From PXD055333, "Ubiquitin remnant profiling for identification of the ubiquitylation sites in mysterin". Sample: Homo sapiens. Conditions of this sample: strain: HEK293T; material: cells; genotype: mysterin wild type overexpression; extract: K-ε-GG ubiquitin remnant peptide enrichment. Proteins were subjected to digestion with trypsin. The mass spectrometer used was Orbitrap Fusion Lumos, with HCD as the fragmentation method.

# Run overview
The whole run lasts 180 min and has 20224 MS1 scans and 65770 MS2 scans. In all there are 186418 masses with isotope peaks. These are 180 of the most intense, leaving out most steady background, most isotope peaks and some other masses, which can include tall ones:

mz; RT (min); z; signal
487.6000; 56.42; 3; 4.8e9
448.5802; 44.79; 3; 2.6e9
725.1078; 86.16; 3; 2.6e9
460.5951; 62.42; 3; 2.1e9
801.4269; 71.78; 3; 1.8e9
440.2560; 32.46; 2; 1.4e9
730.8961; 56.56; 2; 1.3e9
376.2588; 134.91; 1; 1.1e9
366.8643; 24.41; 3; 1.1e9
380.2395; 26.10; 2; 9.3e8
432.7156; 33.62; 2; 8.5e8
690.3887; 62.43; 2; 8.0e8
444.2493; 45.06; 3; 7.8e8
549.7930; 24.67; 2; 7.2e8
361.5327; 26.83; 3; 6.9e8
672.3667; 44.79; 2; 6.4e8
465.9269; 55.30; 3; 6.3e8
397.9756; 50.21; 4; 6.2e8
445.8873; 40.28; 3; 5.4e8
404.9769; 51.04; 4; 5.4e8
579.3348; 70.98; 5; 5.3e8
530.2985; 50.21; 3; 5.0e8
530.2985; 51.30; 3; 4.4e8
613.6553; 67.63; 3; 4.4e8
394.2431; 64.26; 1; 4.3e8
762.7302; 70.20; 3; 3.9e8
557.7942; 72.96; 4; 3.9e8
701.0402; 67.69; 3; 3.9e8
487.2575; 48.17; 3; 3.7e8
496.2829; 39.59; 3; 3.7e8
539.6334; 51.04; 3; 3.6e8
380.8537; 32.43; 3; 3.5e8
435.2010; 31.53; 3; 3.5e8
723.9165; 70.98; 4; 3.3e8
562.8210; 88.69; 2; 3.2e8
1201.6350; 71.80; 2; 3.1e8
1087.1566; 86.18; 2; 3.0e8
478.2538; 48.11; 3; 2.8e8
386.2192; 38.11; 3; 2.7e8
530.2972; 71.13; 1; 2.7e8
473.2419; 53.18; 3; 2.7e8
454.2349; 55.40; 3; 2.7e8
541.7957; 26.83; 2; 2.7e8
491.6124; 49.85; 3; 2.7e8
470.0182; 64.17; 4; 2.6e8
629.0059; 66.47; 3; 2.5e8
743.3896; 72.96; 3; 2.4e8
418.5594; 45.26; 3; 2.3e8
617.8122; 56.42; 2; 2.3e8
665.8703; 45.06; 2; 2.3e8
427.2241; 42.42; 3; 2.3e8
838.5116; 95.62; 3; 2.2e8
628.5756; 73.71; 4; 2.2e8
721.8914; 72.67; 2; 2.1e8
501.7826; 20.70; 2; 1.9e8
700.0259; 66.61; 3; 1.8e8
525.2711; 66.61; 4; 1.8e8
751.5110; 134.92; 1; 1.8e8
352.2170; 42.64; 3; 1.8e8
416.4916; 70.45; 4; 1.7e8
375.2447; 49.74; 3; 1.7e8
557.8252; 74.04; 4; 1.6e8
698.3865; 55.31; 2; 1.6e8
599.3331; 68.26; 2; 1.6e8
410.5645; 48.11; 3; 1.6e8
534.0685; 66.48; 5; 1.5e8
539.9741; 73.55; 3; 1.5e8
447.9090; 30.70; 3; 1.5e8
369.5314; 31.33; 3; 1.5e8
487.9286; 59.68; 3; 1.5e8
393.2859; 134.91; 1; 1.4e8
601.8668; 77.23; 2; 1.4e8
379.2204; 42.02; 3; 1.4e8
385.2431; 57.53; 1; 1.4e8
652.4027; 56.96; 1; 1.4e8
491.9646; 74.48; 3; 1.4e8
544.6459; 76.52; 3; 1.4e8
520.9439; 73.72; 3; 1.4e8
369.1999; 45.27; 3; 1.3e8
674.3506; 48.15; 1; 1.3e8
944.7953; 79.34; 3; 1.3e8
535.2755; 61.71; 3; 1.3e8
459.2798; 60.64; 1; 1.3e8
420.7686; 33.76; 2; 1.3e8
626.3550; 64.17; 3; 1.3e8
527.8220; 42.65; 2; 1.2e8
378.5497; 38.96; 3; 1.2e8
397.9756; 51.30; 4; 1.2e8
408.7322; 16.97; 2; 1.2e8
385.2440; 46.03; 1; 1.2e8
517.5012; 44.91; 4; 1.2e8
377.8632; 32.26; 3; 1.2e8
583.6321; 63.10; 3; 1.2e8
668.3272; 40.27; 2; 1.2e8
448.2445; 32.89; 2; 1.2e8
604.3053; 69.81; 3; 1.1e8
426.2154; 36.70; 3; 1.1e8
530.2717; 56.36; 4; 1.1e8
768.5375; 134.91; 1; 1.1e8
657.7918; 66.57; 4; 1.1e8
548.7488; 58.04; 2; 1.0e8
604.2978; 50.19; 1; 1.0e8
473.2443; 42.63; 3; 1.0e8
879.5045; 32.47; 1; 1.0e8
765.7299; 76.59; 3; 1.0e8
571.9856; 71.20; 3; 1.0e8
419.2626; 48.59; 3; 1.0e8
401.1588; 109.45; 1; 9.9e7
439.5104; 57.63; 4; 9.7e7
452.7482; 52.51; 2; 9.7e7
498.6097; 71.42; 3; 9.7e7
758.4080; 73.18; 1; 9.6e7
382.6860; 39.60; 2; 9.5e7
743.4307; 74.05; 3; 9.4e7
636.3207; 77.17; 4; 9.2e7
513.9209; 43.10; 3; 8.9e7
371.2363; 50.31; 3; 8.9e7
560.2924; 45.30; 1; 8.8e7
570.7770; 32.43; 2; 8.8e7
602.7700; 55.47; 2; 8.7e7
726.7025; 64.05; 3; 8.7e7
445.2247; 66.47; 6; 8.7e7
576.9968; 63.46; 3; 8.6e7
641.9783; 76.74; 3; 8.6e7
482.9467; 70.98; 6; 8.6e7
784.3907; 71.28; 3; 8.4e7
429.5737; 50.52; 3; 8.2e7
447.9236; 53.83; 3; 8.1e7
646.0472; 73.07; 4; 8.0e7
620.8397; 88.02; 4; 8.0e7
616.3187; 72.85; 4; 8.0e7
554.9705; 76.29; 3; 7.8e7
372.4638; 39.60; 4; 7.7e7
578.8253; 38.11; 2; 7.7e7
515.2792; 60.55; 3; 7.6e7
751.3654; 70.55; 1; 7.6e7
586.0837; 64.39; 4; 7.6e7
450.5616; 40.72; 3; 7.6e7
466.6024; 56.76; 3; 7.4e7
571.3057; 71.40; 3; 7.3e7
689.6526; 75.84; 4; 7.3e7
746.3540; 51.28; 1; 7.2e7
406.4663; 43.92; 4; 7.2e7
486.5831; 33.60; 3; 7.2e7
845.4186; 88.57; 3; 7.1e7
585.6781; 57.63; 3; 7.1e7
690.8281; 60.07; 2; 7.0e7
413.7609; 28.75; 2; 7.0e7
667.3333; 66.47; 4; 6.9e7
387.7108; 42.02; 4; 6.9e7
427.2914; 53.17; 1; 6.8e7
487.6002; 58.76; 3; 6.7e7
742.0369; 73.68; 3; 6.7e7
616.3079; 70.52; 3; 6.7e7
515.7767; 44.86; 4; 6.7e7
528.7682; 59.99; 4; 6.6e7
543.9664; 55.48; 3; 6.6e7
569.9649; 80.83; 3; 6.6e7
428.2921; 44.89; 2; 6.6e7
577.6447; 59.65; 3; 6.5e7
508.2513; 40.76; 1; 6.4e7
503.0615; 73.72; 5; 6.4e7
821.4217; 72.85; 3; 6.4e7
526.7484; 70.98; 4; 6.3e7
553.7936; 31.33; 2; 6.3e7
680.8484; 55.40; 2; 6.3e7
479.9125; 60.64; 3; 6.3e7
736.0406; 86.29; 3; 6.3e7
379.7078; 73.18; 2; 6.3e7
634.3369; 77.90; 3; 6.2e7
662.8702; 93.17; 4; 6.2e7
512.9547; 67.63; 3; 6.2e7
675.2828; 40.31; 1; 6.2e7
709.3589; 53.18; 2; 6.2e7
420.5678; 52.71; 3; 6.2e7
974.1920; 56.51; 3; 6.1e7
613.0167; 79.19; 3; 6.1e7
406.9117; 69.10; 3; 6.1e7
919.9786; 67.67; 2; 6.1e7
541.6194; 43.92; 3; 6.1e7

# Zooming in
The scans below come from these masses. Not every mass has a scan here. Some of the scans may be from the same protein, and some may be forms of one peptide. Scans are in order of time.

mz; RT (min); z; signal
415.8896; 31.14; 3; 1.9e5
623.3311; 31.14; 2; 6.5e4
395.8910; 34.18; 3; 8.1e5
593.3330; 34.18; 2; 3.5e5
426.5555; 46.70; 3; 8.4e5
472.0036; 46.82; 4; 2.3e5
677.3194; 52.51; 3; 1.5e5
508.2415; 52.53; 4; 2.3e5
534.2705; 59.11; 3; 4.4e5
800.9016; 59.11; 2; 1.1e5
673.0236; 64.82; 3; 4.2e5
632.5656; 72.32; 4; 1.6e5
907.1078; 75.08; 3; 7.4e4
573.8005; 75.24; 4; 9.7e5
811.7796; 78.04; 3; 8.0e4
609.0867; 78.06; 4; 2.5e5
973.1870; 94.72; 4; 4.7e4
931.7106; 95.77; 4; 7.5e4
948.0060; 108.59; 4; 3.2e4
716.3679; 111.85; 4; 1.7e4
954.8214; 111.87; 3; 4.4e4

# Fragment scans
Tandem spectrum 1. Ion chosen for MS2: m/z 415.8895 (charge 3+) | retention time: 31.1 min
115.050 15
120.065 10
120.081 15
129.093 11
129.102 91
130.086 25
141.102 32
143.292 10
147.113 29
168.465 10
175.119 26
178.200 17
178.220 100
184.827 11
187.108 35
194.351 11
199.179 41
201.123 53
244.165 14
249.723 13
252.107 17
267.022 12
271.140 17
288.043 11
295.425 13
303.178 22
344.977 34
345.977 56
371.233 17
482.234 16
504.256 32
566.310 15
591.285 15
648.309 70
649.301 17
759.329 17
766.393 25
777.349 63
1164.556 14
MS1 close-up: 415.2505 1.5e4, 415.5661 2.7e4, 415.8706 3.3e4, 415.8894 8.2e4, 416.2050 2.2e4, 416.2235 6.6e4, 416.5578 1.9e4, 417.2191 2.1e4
Interpreted peaks: y1 +R (175.12) | y2 +Q (303.18) | y4 +SN (504.26) | y5 +S (591.29) | y6 +G (648.31) | y7 +E (777.35) | a2 (199.18)
Suggested sequence: LLK[+114.0429]EGSSNQR
Certainty: 99%
Other contenders: none
Source protein: Eukaryotic translation initiation factor 4 gamma 1 (EIF4G1, Q04637)

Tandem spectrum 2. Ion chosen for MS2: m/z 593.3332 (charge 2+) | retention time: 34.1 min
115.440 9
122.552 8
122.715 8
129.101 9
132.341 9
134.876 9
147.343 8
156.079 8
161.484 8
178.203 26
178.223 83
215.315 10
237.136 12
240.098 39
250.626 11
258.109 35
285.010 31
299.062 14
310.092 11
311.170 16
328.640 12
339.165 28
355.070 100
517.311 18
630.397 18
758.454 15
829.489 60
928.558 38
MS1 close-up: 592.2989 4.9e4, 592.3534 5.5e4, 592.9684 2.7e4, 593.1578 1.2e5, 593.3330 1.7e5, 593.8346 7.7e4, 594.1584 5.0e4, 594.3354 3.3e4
Interpreted peaks: y3 +K[+114.0429]QK (517.31) | y4 +L (630.40) | y5 +Q (758.45) | y6 +A (829.49) | y7 +V (928.56) | b2 +EQ (258.11) | y1-H2O (129.10) | b2-H2O (240.10) | b3-H2O (339.17)
Suggested sequence: EQVAQLK[+114.0429]QK
Certainty: 90%
Other contenders: EQVAQLKQK[+114.0429], probability 5%
Same sequence; the site is what is uncertain.
Source protein: Transcription factor Jun (JUN, P05412) (or a close relative)

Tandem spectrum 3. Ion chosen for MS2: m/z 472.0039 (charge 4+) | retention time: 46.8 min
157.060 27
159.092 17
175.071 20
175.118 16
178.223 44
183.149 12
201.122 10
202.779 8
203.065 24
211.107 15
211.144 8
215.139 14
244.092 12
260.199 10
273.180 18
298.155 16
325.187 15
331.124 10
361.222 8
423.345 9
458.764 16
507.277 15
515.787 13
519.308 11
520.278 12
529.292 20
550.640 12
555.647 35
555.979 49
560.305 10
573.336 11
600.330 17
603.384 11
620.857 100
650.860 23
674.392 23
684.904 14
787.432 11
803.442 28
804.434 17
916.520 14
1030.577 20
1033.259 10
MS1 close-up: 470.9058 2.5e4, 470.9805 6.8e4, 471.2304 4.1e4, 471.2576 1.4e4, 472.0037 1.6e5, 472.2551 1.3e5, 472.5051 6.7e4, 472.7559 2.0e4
Interpreted peaks: y1 +R (175.12) | y3++ +K[+114.0429]K (273.18) | y4 +E (674.39) | y5 +E (803.44) | y6 +L (916.52) | y6++ (458.76) | y7 +N (1030.58) | y7++ (515.79) | y9++ +PL (620.86) | y10++ +K (684.90) | b2 +SD (203.07) | b3 +Q (331.12) | y7-NH3++ (507.28) | a2 (175.07) | internal-PL-CO (183.15) | internal-PL (211.14) | internal-DQ (244.09) | internal-PLN (325.19) | imm. W (159.09)
Suggested sequence: SDQWKPLNLEEK[+114.0429]KR
Certainty: 60%
Other contenders: SDQWKPLNLEEKK[+114.0429]R, probability 40%
Same sequence; the site is what is uncertain.
Source protein: Eukaryotic translation initiation factor 4 gamma 1 (EIF4G1, Q04637)

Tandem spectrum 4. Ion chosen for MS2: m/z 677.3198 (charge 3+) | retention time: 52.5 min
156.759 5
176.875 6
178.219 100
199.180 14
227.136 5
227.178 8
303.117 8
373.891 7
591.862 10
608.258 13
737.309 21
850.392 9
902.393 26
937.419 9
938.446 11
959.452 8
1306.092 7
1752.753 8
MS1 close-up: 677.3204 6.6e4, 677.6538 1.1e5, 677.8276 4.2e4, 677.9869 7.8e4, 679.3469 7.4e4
Interpreted peaks: y4 (608.26) | y5 +E (737.31) | y6 +L (850.39) | y7 +S (937.42) | y13++ (902.39) | b2 +LL (227.18) | a2 (199.18)
Suggested sequence: LLK[+114.0429]NHDEESLEC[+57.0215]LC[+57.0215]R
Certainty: 90%
Other contenders: none
Source protein: Eukaryotic translation initiation factor 4 gamma 1 (EIF4G1, Q04637) (or a close relative)

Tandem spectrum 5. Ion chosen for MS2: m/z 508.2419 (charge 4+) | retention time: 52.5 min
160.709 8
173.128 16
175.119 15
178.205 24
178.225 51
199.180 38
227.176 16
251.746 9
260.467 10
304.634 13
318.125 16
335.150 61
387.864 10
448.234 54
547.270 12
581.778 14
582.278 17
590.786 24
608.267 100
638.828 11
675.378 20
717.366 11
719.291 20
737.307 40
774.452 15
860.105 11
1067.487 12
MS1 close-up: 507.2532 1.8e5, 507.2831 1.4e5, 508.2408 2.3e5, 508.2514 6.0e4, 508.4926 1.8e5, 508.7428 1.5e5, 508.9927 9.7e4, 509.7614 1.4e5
Same neutral mass as scan 4, at another charge and at about the same time. Recurring here: that scan's b2, y4 and y5.
Interpreted peaks: y1 +R (175.12) | y2 +C[+57.0215] (335.15) | y3 +L (448.23) | y4 +C[+57.0215] (608.27) | y4++ (304.63) | y5 +E (737.31) | b2 +LL (227.18) | b8++ (547.27) | b9++ +S (590.79) | y2-NH3 (318.13) | y5-H2O (719.29) | b9-H2O++ (581.78) | a2 (199.18) | b9-H2O++ isotope (582.28)
Suggested sequence: LLK[+114.0429]NHDEESLEC[+57.0215]LC[+57.0215]R
Certainty: 99%
Other contenders: none
Source protein: Eukaryotic translation initiation factor 4 gamma 1 (EIF4G1, Q04637) (or a close relative)

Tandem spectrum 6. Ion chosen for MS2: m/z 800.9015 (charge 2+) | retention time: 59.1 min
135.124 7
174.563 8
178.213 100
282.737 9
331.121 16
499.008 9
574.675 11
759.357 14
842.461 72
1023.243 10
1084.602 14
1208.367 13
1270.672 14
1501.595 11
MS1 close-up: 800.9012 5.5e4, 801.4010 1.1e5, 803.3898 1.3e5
Interpreted peaks: y7 (842.46) | y8 +K[+114.0429] (1084.60) | y9 +W (1270.67) | b3 +SDQ (331.12) | b5 +WK[+114.0429] (759.36)
Suggested sequence: SDQWK[+114.0429]PLNLEEK
Certainty: 90%
Other contenders: none
Source protein: Eukaryotic translation initiation factor 4 gamma 1 (EIF4G1, Q04637)

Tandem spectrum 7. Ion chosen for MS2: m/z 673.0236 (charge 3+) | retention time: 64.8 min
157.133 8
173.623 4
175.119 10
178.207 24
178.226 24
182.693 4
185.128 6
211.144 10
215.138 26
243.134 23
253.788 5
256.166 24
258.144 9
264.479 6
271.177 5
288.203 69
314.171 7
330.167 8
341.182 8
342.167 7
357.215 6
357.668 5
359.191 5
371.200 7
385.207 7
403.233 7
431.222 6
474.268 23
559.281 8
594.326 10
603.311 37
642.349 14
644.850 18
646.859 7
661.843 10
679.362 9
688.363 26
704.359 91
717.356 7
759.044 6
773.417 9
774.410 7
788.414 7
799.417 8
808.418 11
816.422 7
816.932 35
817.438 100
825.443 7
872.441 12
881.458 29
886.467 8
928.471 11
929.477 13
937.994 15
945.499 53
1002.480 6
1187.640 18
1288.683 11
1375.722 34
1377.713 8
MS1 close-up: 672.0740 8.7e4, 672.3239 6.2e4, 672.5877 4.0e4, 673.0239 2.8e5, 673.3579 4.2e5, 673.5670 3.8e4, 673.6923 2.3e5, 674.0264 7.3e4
Interpreted peaks: y1 +R (175.12) | y2 +L (288.20) | y3 +D (403.23) | y4 +A (474.27) | y5 +E (603.31) | y6 +T (704.36) | y7 +L (817.44) | y8 +Q (945.50) | y9 +K[+114.0429] (1187.64) | y9++ (594.33) | y10 +T (1288.68) | y10++ (644.85) | y11 +S (1375.72) | y11++ (688.36) | y13++ +GI (773.42) | y14++ +S (816.93) | y15++ +E (881.46) | y16++ +L (937.99) | b3 +AAL (256.17) | b4 +E (385.21) | b7 +SGI (642.35) | y2-NH3 (271.18) | y8-NH3 (928.47) | y11-H2O++ (679.36) | y14-NH3++ (808.42) | y15-H2O++ (872.44) | y16-NH3++ (929.48) | a4 (357.22) | internal-AL-CO (157.13) | internal-AL (185.13) | internal-LT (215.14) | internal-LE (243.13) | internal-SGI (258.14) | internal-ALE (314.17) | internal-LES (330.17) | internal-GIST (359.19) | internal-STK[+114.0429] (431.22) | internal-STK[+114.0429]Q (559.28)
Suggested sequence: AALESGISTK[+114.0429]QLTEADLR
Certainty: 99%
Other contenders: none
Source protein: MAGUK p55 subfamily member 2 (MPP2, Q14168)

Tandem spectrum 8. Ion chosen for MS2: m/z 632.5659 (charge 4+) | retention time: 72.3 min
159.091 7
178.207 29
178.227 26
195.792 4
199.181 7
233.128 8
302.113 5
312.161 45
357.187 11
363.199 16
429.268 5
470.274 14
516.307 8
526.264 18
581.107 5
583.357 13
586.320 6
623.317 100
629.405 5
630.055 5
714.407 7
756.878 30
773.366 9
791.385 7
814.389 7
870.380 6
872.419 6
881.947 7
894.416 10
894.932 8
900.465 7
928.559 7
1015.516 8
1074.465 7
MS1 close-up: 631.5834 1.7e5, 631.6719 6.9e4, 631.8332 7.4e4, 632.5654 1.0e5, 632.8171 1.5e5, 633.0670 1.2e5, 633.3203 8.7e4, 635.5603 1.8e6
Interpreted peaks: y3 +TSR (363.20) | y4 +Y (526.26) | y5 +P (623.32) | y5++ (312.16) | y13++ (756.88) | y14++ +D (814.39) | b2 +NK[+114.0429] (357.19) | b3 +L (470.27) | b4 +I (583.36) | b5 +M (714.41) | b6 +W (900.47) | b7 +D (1015.52) | b14-NH3++ (894.93) | internal-WD (302.11) | imm. W (159.09)
Suggested sequence: NK[+114.0429]LIMWDPDRYGTTVPYTSR
Certainty: 90%
Other contenders: none
Source protein: MAGUK p55 subfamily member 2 (MPP2, Q14168)

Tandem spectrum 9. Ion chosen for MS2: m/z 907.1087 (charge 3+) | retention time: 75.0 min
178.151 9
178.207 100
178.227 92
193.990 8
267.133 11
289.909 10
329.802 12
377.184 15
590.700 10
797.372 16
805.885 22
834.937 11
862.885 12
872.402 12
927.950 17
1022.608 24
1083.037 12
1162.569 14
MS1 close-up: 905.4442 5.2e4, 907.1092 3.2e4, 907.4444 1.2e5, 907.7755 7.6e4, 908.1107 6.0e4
Interpreted peaks: y2 +TF (267.13) | b13++ (805.89) | b15++ +ML (927.95) | y3-H2O (377.18) | b13-NH3++ (797.37) | b14-NH3++ (862.89)
Suggested sequence: QK[+114.0429]VMNHVNSGC[+57.0215]QLMLTQQLQTF
Certainty: 60%
Other contenders: none
Source protein: Transcription factor Jun (JUN, P05412), if the peptide is right

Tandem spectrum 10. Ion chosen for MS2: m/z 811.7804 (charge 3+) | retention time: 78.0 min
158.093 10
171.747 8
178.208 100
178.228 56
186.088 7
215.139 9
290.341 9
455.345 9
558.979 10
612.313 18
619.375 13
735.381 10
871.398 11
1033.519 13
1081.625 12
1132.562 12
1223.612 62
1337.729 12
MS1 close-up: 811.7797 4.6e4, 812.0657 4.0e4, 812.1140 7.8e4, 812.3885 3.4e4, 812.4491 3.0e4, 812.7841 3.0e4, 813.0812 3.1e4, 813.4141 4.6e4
Interpreted peaks: y5 (619.38) | y10 (1223.61) | y10++ (612.31) | b2 +NA (186.09) | a2 (158.09)
Suggested sequence: NASGSVILK[+114.0429]ILPSYQEPHLPR
Certainty: 60%
Other contenders: none
Source protein: MAGUK p55 subfamily member 2 (MPP2, Q14168), if the peptide is right

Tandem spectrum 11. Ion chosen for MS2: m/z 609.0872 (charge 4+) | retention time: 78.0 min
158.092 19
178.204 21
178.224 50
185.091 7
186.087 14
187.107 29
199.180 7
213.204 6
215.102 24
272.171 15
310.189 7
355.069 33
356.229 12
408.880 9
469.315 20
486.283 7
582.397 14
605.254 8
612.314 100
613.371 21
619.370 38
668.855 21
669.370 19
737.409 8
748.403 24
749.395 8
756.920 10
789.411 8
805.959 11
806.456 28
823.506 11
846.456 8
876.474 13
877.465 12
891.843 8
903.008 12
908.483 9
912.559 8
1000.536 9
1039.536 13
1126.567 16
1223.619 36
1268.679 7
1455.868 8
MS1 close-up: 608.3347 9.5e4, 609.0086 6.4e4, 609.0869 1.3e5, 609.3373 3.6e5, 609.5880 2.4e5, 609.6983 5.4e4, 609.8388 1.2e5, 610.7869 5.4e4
Interpreted peaks: y2 +PR (272.17) | y5 +PHL (619.37) | y5++ (310.19) | y7 +QE (876.47) | y8 +Y (1039.54) | y9 +S (1126.57) | y10 +P (1223.62) | y10++ (612.31) | y11++ +L (668.86) | y14++ +LK[+114.0429]I (903.01) | b2 +NA (186.09) | a2 (158.09) | internal-PS (185.09) | internal-SV (187.11) | internal-LK[+114.0429] (356.23) | internal-ILK[+114.0429] (469.32) | internal-ILK[+114.0429]I (582.40) | internal-PSYQE (605.25)
Suggested sequence: NASGSVILK[+114.0429]ILPSYQEPHLPR
Certainty: 99%
Other contenders: none
Source protein: MAGUK p55 subfamily member 2 (MPP2, Q14168)

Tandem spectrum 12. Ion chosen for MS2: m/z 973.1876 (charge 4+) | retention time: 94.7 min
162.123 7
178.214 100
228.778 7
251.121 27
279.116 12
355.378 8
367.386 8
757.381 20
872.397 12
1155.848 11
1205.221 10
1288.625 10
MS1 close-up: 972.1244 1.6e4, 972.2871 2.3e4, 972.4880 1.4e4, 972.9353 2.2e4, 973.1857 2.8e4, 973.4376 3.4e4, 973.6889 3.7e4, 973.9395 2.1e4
Interpreted peaks: y7 (757.38) | y8 +D (872.40) | y11 +SSK[+114.0429] (1288.63) | b2 +MF (279.12) | a2 (251.12)
Suggested sequence: MFFDALYDEDVVKEDAFYSWESSK[+114.0429]DPAEQQGK isolated at M+1
Certainty: 45%
Other contenders: MFFDALYDEDVVK[+114.0429]EDAFYSWESSKDPAEQQGK isolated at M+1, probability 10%
Same sequence; the site is what is uncertain.
Source protein: Eukaryotic translation initiation factor 4 gamma 1 (EIF4G1, Q04637), if the peptide is right

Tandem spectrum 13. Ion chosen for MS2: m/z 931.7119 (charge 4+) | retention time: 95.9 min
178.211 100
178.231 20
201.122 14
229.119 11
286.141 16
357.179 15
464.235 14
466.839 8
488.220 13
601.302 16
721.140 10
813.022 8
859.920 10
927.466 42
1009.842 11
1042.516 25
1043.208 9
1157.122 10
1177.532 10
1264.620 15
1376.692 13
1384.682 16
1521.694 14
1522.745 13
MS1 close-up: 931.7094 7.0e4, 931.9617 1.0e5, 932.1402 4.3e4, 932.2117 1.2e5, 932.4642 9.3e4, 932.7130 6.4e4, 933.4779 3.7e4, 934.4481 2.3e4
Interpreted peaks: y10 (1264.62) | b2 +DL (229.12) | b3 +G (286.14) | b4 +A (357.18) | b5 +M (488.22) | b6 +I (601.30) | b26-H2O++ (1522.75) | a2 (201.12) | prec-NH3++++ (927.47)
Suggested sequence: DLGAMIVEQGTVLDRIDYNVEQSC[+57.0215]IK[+114.0429]TEDGLK
Certainty: 60%
Other contenders: none
Source protein: Syntaxin-16 (STX16, O14662), if the peptide is right

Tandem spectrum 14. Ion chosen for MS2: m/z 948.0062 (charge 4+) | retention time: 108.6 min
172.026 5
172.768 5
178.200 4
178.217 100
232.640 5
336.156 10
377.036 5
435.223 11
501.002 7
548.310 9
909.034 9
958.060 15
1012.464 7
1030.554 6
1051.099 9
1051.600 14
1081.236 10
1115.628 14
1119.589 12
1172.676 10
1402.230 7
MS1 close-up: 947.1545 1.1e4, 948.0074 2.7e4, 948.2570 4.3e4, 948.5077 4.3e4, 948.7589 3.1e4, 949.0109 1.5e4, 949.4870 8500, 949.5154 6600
Interpreted peaks: y16++ (958.06) | y17++ +W (1051.10) | y18++ +E (1115.63) | y27+++ (1081.24) | b3 +TYA (336.16) | b4 +V (435.22) | b5 +I (548.31) | y17++ isotope (1051.60)
Suggested sequence: TYAVIPLNDEC[+57.0215]GIIEWVNNTAGLRPILTK[+114.0429]LYK
Certainty: 55%
Other contenders: none
Source protein: Serine/threonine-protein kinase ATR (ATR, Q13535), if the peptide is right

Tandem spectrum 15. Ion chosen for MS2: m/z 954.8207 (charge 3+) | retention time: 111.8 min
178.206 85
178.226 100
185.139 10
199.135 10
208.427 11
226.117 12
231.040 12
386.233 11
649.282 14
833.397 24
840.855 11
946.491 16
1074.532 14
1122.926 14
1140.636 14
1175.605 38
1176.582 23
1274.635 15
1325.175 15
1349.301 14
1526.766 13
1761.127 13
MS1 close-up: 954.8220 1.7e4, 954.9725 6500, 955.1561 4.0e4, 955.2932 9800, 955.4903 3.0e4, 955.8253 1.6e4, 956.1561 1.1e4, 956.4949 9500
Interpreted peaks: y5 (649.28) | y7 +AI (833.40) | y8 +L (946.49) | y9 +Q (1074.53) | y10 +T (1175.61) | y11 +V (1274.64)
Suggested sequence: LTPQMFQQLMK[+114.0429]QVTQLAIDTEER
Certainty: 90%
Other contenders: none
Source protein: Eukaryotic translation initiation factor 4 gamma 1 (EIF4G1, Q04637)

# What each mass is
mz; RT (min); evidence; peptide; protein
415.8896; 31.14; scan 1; LLK[+114.0429]EGSSNQR; EIF4G1
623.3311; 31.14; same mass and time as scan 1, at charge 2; LLK[+114.0429]EGSSNQR; EIF4G1
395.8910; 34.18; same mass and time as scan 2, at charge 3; EQVAQLK[+114.0429]QK (site uncertain); JUN (or a close relative)
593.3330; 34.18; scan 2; EQVAQLK[+114.0429]QK (site uncertain); JUN (or a close relative)
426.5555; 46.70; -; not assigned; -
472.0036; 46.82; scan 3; SDQWKPLNLEEK[+114.0429]KR (site uncertain); EIF4G1
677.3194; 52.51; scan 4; LLK[+114.0429]NHDEESLEC[+57.0215]LC[+57.0215]R; EIF4G1 (or a close relative)
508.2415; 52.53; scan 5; LLK[+114.0429]NHDEESLEC[+57.0215]LC[+57.0215]R; EIF4G1 (or a close relative)
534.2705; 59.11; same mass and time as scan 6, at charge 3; SDQWK[+114.0429]PLNLEEK; EIF4G1
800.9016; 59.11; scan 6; SDQWK[+114.0429]PLNLEEK; EIF4G1
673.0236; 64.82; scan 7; AALESGISTK[+114.0429]QLTEADLR; MPP2
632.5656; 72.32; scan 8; NK[+114.0429]LIMWDPDRYGTTVPYTSR; MPP2
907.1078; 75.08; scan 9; QK[+114.0429]VMNHVNSGC[+57.0215]QLMLTQQLQTF (uncertain); JUN, if the peptide is right
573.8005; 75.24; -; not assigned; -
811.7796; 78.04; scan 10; NASGSVILK[+114.0429]ILPSYQEPHLPR (uncertain); MPP2, if the peptide is right
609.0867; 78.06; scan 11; NASGSVILK[+114.0429]ILPSYQEPHLPR; MPP2
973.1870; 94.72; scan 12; MFFDALYDEDVVKEDAFYSWESSK[+114.0429]DPAEQQGK isolated at M+1 (only a guess); EIF4G1, if the peptide is right
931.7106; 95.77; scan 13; DLGAMIVEQGTVLDRIDYNVEQSC[+57.0215]IK[+114.0429]TEDGLK (uncertain); STX16, if the peptide is right
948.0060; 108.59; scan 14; TYAVIPLNDEC[+57.0215]GIIEWVNNTAGLRPILTK[+114.0429]LYK (uncertain); ATR, if the peptide is right
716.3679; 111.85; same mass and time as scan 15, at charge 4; LTPQMFQQLMK[+114.0429]QVTQLAIDTEER; EIF4G1
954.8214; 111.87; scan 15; LTPQMFQQLMK[+114.0429]QVTQLAIDTEER; EIF4G1

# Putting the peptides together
- Scans 1, 3, 4, 5, 6 and 15: 5 peptides of Eukaryotic translation initiation factor 4 gamma 1 (EIF4G1, Q04637). These scans cover residues 598-611, 771-793, 923-937 and 1450-1459 of its 1599 residues. 1 of the peptides could also come from a close relative. Scan 12 may belong here too.
- Scans 7, 8 and 11: 3 peptides of MAGUK p55 subfamily member 2 (MPP2, Q14168). These scans cover residues 230-250, 392-411 and 506-523 of its 576 residues. Scan 10 may belong here too.